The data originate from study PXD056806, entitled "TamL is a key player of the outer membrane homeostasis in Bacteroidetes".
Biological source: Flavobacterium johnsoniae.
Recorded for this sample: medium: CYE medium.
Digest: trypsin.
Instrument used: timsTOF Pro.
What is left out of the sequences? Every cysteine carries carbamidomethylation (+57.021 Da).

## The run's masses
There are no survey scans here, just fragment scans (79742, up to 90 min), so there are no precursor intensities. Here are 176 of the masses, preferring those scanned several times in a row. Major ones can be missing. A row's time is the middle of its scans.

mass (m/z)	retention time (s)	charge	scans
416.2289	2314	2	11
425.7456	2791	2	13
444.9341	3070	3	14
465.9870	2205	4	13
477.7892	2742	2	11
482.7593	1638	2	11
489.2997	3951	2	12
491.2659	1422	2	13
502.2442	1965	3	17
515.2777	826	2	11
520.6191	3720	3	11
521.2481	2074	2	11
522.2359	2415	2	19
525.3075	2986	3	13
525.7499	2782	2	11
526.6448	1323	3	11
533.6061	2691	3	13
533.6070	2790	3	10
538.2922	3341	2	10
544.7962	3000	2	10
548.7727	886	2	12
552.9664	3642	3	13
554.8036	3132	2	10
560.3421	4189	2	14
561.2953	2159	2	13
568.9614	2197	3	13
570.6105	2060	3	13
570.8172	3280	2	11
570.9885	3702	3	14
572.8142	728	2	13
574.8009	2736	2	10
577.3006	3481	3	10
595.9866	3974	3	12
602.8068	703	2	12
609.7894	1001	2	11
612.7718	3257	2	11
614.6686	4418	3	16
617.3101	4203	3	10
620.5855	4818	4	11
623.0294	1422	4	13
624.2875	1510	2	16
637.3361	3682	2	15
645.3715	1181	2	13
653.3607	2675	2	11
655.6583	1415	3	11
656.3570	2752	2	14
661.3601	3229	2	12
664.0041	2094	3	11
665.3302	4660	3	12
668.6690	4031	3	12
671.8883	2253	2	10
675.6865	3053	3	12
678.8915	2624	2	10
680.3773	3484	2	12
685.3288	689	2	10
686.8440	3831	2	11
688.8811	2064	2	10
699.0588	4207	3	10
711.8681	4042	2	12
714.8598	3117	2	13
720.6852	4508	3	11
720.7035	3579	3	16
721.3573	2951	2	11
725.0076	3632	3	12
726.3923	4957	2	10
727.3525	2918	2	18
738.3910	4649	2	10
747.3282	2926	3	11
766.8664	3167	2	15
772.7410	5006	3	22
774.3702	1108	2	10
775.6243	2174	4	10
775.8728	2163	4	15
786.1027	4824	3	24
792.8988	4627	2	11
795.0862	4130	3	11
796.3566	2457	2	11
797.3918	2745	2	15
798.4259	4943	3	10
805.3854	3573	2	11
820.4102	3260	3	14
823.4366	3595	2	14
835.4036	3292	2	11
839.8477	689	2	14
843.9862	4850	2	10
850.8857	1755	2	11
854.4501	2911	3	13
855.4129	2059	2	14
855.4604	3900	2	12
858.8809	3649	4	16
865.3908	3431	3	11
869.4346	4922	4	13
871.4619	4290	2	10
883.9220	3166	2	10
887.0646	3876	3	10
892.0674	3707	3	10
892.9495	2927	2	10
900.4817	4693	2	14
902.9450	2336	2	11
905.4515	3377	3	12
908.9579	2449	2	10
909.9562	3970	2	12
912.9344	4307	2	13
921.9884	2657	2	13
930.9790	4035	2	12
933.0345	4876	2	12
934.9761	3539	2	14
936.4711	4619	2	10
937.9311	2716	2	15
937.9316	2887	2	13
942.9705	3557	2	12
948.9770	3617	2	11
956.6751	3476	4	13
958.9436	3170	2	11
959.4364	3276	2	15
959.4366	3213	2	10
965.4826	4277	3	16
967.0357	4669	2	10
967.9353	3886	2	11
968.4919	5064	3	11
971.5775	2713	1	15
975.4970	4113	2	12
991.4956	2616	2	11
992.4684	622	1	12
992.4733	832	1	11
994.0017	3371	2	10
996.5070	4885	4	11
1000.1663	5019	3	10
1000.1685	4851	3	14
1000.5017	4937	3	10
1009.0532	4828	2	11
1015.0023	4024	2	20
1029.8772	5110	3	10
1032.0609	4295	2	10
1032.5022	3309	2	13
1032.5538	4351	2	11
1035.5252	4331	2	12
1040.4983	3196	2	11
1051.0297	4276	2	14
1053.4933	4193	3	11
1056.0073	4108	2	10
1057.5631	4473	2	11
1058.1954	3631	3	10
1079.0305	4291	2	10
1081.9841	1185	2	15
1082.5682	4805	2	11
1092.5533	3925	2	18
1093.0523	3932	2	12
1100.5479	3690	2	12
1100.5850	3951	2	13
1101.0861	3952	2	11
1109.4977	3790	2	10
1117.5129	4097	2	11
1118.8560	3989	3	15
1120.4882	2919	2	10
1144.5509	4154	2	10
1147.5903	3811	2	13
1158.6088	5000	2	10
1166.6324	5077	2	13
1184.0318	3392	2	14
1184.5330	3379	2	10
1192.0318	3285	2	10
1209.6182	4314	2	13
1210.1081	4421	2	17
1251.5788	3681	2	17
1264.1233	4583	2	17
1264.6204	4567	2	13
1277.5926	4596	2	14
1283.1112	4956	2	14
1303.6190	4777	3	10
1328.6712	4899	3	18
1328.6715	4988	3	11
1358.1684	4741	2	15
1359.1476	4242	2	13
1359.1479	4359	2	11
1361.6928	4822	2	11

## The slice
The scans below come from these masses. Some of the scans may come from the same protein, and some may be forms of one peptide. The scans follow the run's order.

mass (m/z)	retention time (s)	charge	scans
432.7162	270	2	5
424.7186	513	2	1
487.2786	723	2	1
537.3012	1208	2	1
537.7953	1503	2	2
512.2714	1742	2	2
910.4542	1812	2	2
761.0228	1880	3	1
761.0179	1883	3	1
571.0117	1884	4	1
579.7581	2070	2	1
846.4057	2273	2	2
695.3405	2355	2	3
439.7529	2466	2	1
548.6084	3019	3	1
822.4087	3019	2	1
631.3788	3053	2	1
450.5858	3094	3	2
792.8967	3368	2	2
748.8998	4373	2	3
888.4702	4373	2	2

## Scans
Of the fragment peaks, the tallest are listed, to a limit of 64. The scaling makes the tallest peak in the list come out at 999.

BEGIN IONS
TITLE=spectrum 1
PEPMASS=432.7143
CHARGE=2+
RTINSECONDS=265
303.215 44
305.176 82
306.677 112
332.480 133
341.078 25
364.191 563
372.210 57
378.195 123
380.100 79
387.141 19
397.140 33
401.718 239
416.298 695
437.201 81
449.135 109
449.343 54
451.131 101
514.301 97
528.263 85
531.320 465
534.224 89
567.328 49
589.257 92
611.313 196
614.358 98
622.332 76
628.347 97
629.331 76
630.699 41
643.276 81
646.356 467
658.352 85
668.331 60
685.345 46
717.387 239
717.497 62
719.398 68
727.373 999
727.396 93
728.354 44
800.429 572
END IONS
Fragment annotation: y2 +KR = 303.215 | y3 +L = 416.298 | y4 +D = 531.320 | y5 +D = 646.356 | y6 +A = 717.387 | b4 = 449.135 | y4-NH3 = 514.301 | y5-H2O = 628.347 | y5-NH3 = 629.331
Proposed peptide: M[Oxidation]ADDLKR
Reliability: secure

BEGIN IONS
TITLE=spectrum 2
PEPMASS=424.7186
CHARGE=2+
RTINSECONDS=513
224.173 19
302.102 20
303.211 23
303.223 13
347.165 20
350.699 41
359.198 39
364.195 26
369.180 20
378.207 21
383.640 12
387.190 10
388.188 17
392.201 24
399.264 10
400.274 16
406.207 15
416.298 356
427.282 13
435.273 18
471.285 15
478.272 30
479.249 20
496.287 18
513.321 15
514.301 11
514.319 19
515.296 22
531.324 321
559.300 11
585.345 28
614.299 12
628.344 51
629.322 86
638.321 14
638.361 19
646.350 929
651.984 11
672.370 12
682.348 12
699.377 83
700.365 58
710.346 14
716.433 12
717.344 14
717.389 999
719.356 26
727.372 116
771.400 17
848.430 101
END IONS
Against scan 1, this peptide measures about 15.99 Da lighter. The peaks in common include that scan's y2, y3, y4, y5 and y6.
Fragment annotation: y2 +KR = 303.211 | y3 +L = 416.298 | y4 +D = 531.324 | y5 +D = 646.350 | y6 +A = 717.389 | y6++ = 359.198 | y4-NH3 = 514.301 | y5-H2O = 628.344 | y5-NH3 = 629.322 | y6-H2O = 699.377 | y6-NH3 = 700.365 | p = 848.430
Proposed peptide: MADDLKR
Reliability: secure

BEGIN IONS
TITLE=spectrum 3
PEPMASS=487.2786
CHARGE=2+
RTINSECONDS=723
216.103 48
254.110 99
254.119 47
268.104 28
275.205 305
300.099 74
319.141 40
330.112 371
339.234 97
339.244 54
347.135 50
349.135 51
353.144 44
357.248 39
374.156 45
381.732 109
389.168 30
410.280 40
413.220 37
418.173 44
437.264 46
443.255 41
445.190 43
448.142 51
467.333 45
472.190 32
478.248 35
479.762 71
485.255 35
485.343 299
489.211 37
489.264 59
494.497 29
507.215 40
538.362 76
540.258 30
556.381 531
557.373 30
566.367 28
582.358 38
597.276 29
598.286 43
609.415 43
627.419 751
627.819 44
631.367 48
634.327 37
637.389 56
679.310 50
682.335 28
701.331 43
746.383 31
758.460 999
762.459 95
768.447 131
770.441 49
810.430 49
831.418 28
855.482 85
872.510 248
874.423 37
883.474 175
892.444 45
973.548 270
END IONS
Fragment annotation: y2 +KK = 275.205 | y4 +PI = 485.343 | y5 +A = 556.381 | y6 +A = 627.419 | y7 +M = 758.460 | y8 +N = 872.510 | b3 +TNM = 347.135 | b4 +A = 418.173 | b5 +A = 489.211 | y4-H2O = 467.333 | y8-NH3 = 855.482 | b3-NH3 = 330.112 | b5-NH3 = 472.190 | b7-NH3 = 682.335 | b8-NH3 = 810.430 | a3 = 319.141 | p = 973.548
Proposed peptide: TNMAAPIKK
Reliability: secure

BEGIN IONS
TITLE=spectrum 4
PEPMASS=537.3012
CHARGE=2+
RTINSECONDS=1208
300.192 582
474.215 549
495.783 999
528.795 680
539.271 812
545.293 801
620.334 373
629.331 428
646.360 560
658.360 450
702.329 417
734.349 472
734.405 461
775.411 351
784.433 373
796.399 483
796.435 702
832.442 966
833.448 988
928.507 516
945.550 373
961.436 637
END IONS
Fragment annotation: y6 = 646.360 | y8 +VS = 832.442 | y9 +I = 945.550 | y3-NH3 = 300.192 | y6-NH3 = 629.331 | y9-NH3 = 928.507 | b8-H2O = 796.399 | p-NH3++ = 528.795 | y8 isotope = 833.448
Proposed peptide: QIVSTNNGLK
Reliability: probable

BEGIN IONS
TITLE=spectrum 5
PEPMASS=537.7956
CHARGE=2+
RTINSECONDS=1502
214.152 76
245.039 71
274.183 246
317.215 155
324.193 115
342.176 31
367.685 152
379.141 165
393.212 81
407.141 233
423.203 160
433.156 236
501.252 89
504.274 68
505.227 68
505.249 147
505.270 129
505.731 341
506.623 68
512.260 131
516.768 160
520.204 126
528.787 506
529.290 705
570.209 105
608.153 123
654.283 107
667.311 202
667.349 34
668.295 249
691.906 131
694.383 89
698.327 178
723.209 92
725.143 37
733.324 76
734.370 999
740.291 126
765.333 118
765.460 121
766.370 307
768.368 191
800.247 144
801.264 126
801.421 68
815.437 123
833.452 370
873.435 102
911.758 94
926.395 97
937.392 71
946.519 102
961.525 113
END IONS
Fragment annotation: y3 +GLK = 317.215 | y7 = 734.370 | y7++ = 367.685 | y8 +V = 833.452 | y9 +I = 946.519 | b5 = 529.290 | y8-H2O = 815.437 | b3-NH3 = 324.193 | a2 = 214.152 | p-H2O++ = 528.787
Proposed peptide: QIVSTNN[Deamidated]GLK
Reliability: probable

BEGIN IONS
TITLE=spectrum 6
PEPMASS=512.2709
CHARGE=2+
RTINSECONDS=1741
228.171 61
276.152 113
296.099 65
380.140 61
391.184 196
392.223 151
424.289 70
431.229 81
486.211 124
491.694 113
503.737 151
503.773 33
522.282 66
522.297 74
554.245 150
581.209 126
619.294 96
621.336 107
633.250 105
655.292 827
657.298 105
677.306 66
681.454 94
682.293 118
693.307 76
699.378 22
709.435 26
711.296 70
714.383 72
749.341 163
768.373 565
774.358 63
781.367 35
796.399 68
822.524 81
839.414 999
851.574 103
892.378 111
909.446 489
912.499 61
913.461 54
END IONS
Fragment annotation: y2 +EK = 276.152 | y3 +D = 391.184 | y4 +Y = 554.245 | y5 +T = 655.292 | y6 +I = 768.373 | y7 +A = 839.414 | a3 = 228.171
Proposed peptide: IAAITYDEK
Reliability: secure

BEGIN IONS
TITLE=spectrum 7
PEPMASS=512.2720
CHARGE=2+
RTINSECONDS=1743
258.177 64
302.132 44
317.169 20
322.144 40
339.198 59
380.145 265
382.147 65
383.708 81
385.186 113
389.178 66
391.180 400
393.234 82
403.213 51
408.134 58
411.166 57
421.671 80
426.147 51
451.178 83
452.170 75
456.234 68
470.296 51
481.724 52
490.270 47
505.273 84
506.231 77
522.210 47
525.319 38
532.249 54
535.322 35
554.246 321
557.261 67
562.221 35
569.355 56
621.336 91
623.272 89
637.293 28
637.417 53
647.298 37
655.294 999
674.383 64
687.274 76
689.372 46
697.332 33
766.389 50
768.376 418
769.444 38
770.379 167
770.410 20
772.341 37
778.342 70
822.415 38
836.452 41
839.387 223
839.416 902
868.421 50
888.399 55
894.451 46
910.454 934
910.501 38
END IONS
Same precursor as scan 6 and at about the same time. Recurring here: scan 6's y3, y4, y5, y6 and y7.
Fragment annotation: y3 +DEK = 391.180 | y4 +Y = 554.246 | y5 +T = 655.294 | y6 +I = 768.376 | y7 +A = 839.416 | y8 +A = 910.454 | b5 = 470.296 | internal-TYD = 380.145
Proposed peptide: IAAITYDEK
Reliability: secure

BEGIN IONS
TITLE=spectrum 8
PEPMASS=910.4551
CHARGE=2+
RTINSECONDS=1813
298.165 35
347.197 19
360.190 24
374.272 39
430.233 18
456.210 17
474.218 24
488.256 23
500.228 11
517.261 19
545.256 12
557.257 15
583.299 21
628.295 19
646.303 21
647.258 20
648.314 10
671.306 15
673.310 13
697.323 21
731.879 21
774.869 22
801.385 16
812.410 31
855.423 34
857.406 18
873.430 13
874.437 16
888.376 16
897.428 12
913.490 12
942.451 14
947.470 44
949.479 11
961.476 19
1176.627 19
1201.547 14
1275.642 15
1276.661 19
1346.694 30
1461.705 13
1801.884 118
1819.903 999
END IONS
Fragment annotation: y3 +VKK = 374.272 | y8 = 947.470 | y11 +TNI = 1275.642 | y12 +A = 1346.694 | y13 +D = 1461.705 | y14++ +S = 774.869 | b5 = 474.218 | b6 +A = 545.256 | b7 +T = 646.303 | b9 +NI = 873.430 | y15-H2O++ = 801.385 | b5-H2O = 456.210 | b7-H2O = 628.295 | b9-H2O = 855.423 | b10-H2O = 942.451 | a6 = 517.261 | p = 1819.903
Proposed peptide: SLASDATNISENQDVKK
Reliability: probable

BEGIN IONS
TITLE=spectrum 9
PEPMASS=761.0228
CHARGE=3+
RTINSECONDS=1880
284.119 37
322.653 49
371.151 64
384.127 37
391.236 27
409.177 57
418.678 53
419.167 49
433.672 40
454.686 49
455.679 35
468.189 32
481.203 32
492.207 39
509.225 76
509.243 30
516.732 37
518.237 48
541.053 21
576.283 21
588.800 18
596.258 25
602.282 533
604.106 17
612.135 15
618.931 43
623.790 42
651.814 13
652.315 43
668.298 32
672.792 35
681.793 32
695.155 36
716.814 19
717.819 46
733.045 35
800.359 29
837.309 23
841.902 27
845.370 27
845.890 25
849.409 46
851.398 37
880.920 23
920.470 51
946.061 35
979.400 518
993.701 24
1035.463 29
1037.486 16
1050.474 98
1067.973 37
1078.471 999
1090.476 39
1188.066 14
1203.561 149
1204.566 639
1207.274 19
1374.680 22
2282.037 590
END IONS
Fragment annotation: y3 +PFK = 391.236 | y7 = 849.409 | y9 +DA = 1035.463 | y9++ = 518.237 | y11 +PA = 1203.561 | y11++ = 602.282 | y12++ +V = 651.814 | y16++ = 841.902 | b3 +MDH = 384.127 | b7++ = 419.167 | b8++ +A = 454.686 | b9 +A = 979.400 | b10 +V = 1078.471 | b12++ +PA = 623.790 | b14++ +DA = 716.814 | b16++ +QE = 845.370 | b20++ = 1067.973 | y9-H2O++ = 509.243 | b9-H2O++ = 481.203 | b13-NH3++ = 672.792 | a10 = 1050.474
Proposed peptide: MDHSQHTAAVPADAQENSPFK
Reliability: probable

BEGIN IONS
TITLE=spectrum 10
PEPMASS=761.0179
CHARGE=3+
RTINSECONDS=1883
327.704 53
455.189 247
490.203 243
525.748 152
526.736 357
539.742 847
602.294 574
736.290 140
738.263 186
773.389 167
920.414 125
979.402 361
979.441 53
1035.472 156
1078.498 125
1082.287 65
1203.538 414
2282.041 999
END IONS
The same precursor as scan 9 and at about the same time. Shared peaks include that scan's b9, y9 and y11++.
Fragment annotation: y9 = 1035.472 | y11++ +PA = 602.294 | y15++ = 773.389 | b6 = 736.290 | b9 +TAA = 979.402 | b9++ = 490.203 | b10++ +V = 539.742
Proposed peptide: MDHSQHTAAVPADAQENSPFK
Reliability: uncertain

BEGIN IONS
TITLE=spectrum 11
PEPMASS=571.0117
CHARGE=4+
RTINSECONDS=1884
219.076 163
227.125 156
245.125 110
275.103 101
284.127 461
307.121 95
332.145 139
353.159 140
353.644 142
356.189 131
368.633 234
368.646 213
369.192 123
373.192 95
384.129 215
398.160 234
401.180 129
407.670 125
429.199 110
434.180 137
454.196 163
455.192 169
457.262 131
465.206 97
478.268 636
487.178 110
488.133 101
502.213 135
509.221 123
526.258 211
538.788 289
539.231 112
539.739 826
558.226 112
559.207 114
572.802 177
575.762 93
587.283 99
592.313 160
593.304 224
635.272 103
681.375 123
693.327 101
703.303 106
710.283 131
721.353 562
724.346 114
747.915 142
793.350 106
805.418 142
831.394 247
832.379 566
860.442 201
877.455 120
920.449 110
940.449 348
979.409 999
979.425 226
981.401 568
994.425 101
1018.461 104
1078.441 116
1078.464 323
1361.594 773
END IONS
The same neutral mass as scan 9, at another charge and at about the same time. The peaks in common include that scan's b3, b9 and b10.
Fragment annotation: y4 = 478.268 | y5 +N = 592.313 | y6 +E = 721.353 | y8 +AQ = 920.449 | b3 +MDH = 384.129 | b6++ +SQH = 368.646 | b9 +TAA = 979.409 | b10 +V = 1078.464 | b10++ = 539.739 | b13 +PAD = 1361.594 | b19++ = 994.425 | y7-H2O = 831.394 | y7-NH3 = 832.379 | y9-NH3 = 1018.461 | y18-H2O++ = 940.449 | internal-PAD = 284.127 | internal-HSQ = 353.159
Proposed peptide: MDHSQHTAAVPADAQENSPFK
Reliability: probable

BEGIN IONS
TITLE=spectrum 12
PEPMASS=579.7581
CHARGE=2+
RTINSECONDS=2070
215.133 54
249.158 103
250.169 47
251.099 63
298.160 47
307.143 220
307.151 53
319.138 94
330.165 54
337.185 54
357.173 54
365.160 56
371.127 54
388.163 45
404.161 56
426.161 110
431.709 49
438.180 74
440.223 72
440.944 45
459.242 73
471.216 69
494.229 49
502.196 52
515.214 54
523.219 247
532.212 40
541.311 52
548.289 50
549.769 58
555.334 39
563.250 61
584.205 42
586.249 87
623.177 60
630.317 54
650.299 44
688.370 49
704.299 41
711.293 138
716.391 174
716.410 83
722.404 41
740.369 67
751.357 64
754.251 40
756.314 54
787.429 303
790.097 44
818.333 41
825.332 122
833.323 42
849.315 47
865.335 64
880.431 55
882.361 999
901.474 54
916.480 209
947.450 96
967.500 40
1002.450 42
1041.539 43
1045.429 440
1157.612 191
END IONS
Fragment annotation: y2 +CK = 307.143 | y3 +M = 438.180 | y5 +CL = 711.293 | y6 +N = 825.332 | y7 +G = 882.361 | y8 +Y = 1045.429 | y8++ = 523.219 | y7-NH3 = 865.335 | b6-NH3 = 704.299 | a2 = 249.158 | internal-NCL = 388.163
Proposed peptide: IYGNCLMCK
Reliability: secure

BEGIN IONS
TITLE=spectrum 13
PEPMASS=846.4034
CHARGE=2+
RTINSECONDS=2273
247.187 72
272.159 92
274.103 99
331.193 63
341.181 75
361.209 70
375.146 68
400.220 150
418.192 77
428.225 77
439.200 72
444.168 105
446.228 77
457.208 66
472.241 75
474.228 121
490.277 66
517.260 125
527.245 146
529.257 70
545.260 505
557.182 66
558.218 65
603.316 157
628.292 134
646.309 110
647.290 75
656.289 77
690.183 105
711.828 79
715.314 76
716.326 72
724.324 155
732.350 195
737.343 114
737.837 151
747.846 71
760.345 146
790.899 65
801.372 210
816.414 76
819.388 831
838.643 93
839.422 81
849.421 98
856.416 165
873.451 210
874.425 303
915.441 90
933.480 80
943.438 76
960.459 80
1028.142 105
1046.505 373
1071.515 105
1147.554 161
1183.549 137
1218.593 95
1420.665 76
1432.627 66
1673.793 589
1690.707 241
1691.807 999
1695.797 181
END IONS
Compared with scan 8, the neutral mass is about 128.10 Da lighter. The peaks in common include scan 8's b5, b6 and b7. Moved by the same mass: scan 8's y11 to 1147.554 (y10 here), y12 to 1218.593 (y11 here).
Fragment annotation: y3 +DVK = 361.209 | y5 +NQ = 603.316 | y6 +E = 732.350 | y7 +S = 819.388 | y9 +NI = 1046.505 | y10 +T = 1147.554 | y11 +A = 1218.593 | y13 +SD = 1420.665 | b3 +SLA = 272.159 | b5 +SD = 474.228 | b6 +A = 545.260 | b7 +T = 646.309 | b8 +N = 760.345 | b10 +IS = 960.459 | y4-NH3 = 472.241 | y6-NH3 = 715.314 | y7-H2O = 801.372 | y8-NH3 = 915.441 | y14-H2O++ = 737.343 | y14-NH3++ = 737.837 | b4-H2O = 341.181 | b6-H2O = 527.245 | b7-H2O = 628.292 | b9-NH3 = 856.416 | b10-NH3 = 943.438 | b11-H2O = 1071.515 | a6 = 517.260 | p = 1691.807 | internal-ASD = 274.103 | internal-ATNI = 400.220
Proposed peptide: SLASDATNISENQDVK
Reliability: secure

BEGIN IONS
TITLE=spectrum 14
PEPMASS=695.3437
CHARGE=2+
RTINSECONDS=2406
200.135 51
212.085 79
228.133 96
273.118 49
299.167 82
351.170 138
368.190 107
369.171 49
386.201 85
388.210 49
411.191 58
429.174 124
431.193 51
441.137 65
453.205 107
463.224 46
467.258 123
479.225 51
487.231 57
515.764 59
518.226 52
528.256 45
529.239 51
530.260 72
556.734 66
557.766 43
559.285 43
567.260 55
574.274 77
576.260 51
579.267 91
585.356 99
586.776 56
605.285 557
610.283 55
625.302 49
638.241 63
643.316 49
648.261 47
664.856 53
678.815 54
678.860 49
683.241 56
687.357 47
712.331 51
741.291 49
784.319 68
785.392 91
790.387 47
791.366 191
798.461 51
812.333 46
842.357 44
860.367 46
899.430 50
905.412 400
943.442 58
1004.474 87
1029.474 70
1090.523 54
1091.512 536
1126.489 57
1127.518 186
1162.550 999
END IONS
Fragment annotation: y5 = 605.285 | y6 +W = 791.366 | y7 +N = 905.412 | y7++ = 453.205 | y8 +V = 1004.474 | y9 +S = 1091.512 | y10 +A = 1162.550 | b2 +NI = 228.133 | b3 +A = 299.167 | b4 +S = 386.201 | b7 +VNW = 785.392 | b8 +N = 899.430 | b4-H2O = 368.190 | b4-NH3 = 369.171 | b5-H2O = 467.258 | a2 = 200.135 | internal-SVNW = 487.231
Proposed peptide: NIASVNWNENTK
Reliability: secure

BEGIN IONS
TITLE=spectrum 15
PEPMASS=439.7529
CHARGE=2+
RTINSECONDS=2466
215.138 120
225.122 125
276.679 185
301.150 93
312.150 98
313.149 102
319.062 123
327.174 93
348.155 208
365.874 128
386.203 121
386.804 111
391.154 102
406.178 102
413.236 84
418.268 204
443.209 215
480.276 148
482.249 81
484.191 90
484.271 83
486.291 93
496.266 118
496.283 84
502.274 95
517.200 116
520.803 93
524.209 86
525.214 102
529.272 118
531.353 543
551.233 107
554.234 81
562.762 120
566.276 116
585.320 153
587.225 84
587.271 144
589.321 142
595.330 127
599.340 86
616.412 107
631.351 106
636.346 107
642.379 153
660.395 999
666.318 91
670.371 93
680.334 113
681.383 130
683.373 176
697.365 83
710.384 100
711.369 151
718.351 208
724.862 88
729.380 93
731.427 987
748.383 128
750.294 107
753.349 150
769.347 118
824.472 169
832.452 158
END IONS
Fragment annotation: y4 = 418.268 | y5 +I = 531.353 | y6 +E = 660.395 | y7 +A = 731.427 | b3 +FAE = 348.155 | b6 +IGI = 631.351 | y6-H2O = 642.379
Proposed peptide: FAEIGITK
Reliability: secure

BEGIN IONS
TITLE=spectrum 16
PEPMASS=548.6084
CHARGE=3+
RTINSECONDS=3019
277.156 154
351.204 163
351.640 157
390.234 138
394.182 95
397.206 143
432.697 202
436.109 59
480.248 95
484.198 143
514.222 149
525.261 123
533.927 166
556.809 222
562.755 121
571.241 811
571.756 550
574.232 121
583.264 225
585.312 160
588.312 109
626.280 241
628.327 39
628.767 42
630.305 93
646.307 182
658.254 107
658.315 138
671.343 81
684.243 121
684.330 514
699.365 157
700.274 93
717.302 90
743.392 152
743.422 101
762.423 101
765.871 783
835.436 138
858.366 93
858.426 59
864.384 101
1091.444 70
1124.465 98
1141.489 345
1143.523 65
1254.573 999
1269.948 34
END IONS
Fragment annotation: y3 +YSK = 397.206 | y5 +ND = 626.280 | y7 +TH = 864.384 | y7++ = 432.697 | y8++ +Y = 514.222 | y10 +GG = 1141.489 | y10++ = 571.241 | y11 +I = 1254.573 | y12++ +I = 684.330 | y13++ +Y = 765.871 | b2 +LY = 277.156 | b3 +I = 390.234 | y10-NH3 = 1124.465 | b7-H2O = 762.423
Proposed peptide: LYIIGGYTHNDYSK
Reliability: secure

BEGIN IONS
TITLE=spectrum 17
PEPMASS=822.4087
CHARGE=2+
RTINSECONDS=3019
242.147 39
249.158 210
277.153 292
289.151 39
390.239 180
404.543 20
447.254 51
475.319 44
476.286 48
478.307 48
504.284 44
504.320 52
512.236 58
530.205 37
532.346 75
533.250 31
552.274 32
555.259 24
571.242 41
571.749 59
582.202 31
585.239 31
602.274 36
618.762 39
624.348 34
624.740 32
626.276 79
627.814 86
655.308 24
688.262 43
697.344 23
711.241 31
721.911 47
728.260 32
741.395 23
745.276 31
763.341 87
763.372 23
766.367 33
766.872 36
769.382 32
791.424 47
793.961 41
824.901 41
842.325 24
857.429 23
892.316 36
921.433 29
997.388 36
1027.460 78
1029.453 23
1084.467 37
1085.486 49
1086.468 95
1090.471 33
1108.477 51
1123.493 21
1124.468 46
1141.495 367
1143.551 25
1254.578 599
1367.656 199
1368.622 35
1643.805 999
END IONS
Same neutral mass as scan 16, in a different charge state and at about the same time. Recurring here: scan 16's b2, b3, y5, y10, y10++ and y11.
Fragment annotation: y4 = 512.236 | y5 +N = 626.276 | y6 +H = 763.341 | y8 +YT = 1027.460 | y9 +G = 1084.467 | y10 +G = 1141.495 | y10++ = 571.242 | y11 +I = 1254.578 | y12 +I = 1367.656 | b2 +LY = 277.153 | b3 +I = 390.239 | y10-H2O = 1123.493 | y10-NH3 = 1124.468 | a2 = 249.158 | p = 1643.805
Proposed peptide: LYIIGGYTHNDYSK
Reliability: secure

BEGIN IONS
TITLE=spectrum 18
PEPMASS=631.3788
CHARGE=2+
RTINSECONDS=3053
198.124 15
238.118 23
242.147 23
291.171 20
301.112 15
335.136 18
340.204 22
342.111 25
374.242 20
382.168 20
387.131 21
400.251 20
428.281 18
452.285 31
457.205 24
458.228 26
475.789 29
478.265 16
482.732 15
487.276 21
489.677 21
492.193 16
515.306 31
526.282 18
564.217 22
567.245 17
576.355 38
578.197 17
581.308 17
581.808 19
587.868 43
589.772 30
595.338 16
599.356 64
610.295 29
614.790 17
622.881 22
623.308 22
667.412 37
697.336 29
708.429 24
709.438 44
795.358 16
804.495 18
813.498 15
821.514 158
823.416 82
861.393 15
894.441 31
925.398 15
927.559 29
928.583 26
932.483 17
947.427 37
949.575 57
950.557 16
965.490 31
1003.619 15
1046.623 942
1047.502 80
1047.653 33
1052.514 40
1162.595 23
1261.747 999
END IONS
Fragment annotation: y5 = 595.338 | y6 +I = 708.429 | y7 +I = 821.514 | y8 +Q = 949.575 | y9 +P = 1046.623 | y10++ +K = 587.868 | b6 = 667.412 | b8 +FI = 927.559 | y7-NH3 = 804.495 | y9-NH3++ = 515.306 | b2-H2O = 198.124 | p = 1261.747 | internal-IIF = 374.242 | internal-PQII = 452.285 | internal-PQIIF = 599.356
Proposed peptide: SKPQIIFITSK
Reliability: secure

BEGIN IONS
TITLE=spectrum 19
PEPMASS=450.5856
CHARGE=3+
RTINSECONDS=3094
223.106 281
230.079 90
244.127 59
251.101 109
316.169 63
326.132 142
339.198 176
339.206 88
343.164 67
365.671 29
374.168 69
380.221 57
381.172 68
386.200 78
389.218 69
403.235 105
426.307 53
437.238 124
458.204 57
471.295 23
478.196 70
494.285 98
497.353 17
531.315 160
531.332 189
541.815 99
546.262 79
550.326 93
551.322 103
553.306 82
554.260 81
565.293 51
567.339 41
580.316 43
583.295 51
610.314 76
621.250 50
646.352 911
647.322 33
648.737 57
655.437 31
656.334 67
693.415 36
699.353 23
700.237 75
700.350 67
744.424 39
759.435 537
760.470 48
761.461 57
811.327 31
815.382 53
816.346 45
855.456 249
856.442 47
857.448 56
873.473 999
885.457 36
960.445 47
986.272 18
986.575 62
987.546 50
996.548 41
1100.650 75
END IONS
Fragment annotation: y3 +VER = 403.235 | y4 +K = 531.332 | y5 +D = 646.352 | y6 +I = 759.435 | y6++ = 380.221 | y7 +N = 873.473 | y7++ = 437.238 | y8 +I = 986.575 | y9++ +I = 550.326 | b2 +SY = 251.101 | y3-NH3 = 386.200 | y7-H2O = 855.456 | y7-NH3 = 856.442 | y9-NH3++ = 541.815 | a2 = 223.106 | internal-DK = 244.127
Proposed peptide: SYIINIDKVER
Reliability: secure

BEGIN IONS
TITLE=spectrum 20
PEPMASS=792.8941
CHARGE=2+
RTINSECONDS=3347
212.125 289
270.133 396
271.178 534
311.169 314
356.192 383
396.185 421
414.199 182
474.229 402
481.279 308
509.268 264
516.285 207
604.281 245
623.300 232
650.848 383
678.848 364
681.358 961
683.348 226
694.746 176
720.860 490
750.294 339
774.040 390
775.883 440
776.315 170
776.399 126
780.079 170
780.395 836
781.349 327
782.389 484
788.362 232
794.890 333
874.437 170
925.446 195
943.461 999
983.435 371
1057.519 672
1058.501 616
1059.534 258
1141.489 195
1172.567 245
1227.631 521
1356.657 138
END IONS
Fragment annotation: -
Proposed peptide: no peptide assigned

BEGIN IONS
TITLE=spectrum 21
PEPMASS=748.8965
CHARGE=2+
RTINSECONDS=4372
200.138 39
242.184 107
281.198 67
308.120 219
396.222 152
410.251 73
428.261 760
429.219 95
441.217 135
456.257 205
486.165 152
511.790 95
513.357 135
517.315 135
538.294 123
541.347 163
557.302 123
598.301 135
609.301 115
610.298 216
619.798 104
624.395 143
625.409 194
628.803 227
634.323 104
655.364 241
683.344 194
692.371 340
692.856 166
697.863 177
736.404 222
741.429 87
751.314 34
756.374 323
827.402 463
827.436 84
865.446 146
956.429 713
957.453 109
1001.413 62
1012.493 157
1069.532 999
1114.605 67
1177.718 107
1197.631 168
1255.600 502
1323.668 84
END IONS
Fragment annotation: y5 = 609.301 | y6 +F = 756.374 | y7 +A = 827.402 | y8 +E = 956.429 | y9 +I = 1069.532 | y10 +W = 1255.600 | b2 +IK = 242.184 | b3 +W = 428.261 | b4 +I = 541.347 | b6 +EA = 741.429 | y10-NH3++ = 619.798 | y11-H2O++ = 683.344 | b3-H2O = 410.251 | internal-KWIE = 557.302
Proposed peptide: IKWIEAFGDYVR
Reliability: secure

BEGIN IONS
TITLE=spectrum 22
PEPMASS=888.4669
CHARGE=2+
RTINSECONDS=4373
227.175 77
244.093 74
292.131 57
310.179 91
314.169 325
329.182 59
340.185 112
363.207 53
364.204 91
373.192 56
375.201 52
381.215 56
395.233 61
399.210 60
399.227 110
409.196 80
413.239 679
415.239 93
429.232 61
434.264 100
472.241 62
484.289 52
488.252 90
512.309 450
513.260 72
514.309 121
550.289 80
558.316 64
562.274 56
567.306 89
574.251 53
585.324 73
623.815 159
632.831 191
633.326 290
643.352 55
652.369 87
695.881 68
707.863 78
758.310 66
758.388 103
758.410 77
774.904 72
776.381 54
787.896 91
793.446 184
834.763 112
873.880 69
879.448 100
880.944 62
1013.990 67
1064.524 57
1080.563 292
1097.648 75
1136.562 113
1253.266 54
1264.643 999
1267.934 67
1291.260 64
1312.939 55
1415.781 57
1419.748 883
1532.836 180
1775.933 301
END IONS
Fragment annotation: y4 = 434.264 | y6 +FA = 652.369 | y10 = 1080.563 | y13 +PIE = 1419.748 | y14 +L = 1532.836 | b2 +EN = 244.093 | b5 +LPI = 567.306 | y14-NH3++ = 758.410 | b5-NH3 = 550.289 | a3 = 329.182 | p-H2O++ = 879.448 | internal-PIE = 340.185
Proposed peptide: ENLPIENTNVFALSSK
Reliability: favoured
Probably co-isolated: AIEVVPGTTDLGFTEVK [z=2] - b3 = 314.169 | b4 = 413.239 | b5 = 512.309 | y7 = 793.446 | y12 = 1264.643

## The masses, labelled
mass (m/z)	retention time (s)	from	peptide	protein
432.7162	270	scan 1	M[Oxidation]ADDLKR	secY
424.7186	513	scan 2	MADDLKR	secY
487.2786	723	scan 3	TNMAAPIKK	DUF3347 domain-containing protein (A5FFD9)
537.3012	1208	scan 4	QIVSTNNGLK	WavE lipopolysaccharide synthesis (A5FN41)
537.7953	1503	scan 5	QIVSTNN[Deamidated]GLK	WavE lipopolysaccharide synthesis (A5FN41)
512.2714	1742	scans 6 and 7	IAAITYDEK	DUF3347 domain-containing protein (A5FFD9)
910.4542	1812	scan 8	SLASDATNISENQDVKK	DUF3347 domain-containing protein (A5FFD9)
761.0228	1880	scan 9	MDHSQHTAAVPADAQENSPFK	DUF3347 domain-containing protein (A5FFD9)
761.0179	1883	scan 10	MDHSQHTAAVPADAQENSPFK (uncertain)	DUF3347 domain-containing protein (A5FFD9), if the peptide is right
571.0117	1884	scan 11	MDHSQHTAAVPADAQENSPFK	DUF3347 domain-containing protein (A5FFD9)
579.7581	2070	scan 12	IYGNCLMCK	DUF3347 domain-containing protein (A5FFD9)
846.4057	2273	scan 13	SLASDATNISENQDVK	DUF3347 domain-containing protein (A5FFD9)
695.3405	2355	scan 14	NIASVNWNENTK	DUF3347 domain-containing protein (A5FFD9)
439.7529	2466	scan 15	FAEIGITK	Two component transcriptional regulator, LytTR family (A5FE78)
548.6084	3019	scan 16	LYIIGGYTHNDYSK	Kelch repeat-containing protein (A5FII9)
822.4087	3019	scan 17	LYIIGGYTHNDYSK	Kelch repeat-containing protein (A5FII9)
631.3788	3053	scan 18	SKPQIIFITSK	Two component transcriptional regulator, LytTR family (A5FE78)
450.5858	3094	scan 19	SYIINIDKVER	Two component transcriptional regulator, LytTR family (A5FE78)
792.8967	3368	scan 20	unassigned	-
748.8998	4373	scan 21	IKWIEAFGDYVR	Two component transcriptional regulator, LytTR family (A5FE78)
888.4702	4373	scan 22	ENLPIENTNVFALSSK (uncertain)	Kelch repeat-containing protein (A5FII9), if the peptide is right

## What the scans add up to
- Scans 3, 6, 7, 8, 9, 11, 12, 13 and 14: 7 peptides of DUF3347 domain-containing protein (Fjoh_3064, A5FFD9). These scans cover residues 34-42, 53-73, 113-121, 129-149 and 203-219 of its 283 residues. Scan 10 may belong here too.
- Scans 15, 18, 19 and 21: 4 peptides of Two component transcriptional regulator, LytTR family (Fjoh_3483, A5FE78). These scans cover residues 72-82, 148-159, 191-201 and 206-213 of its 231 residues.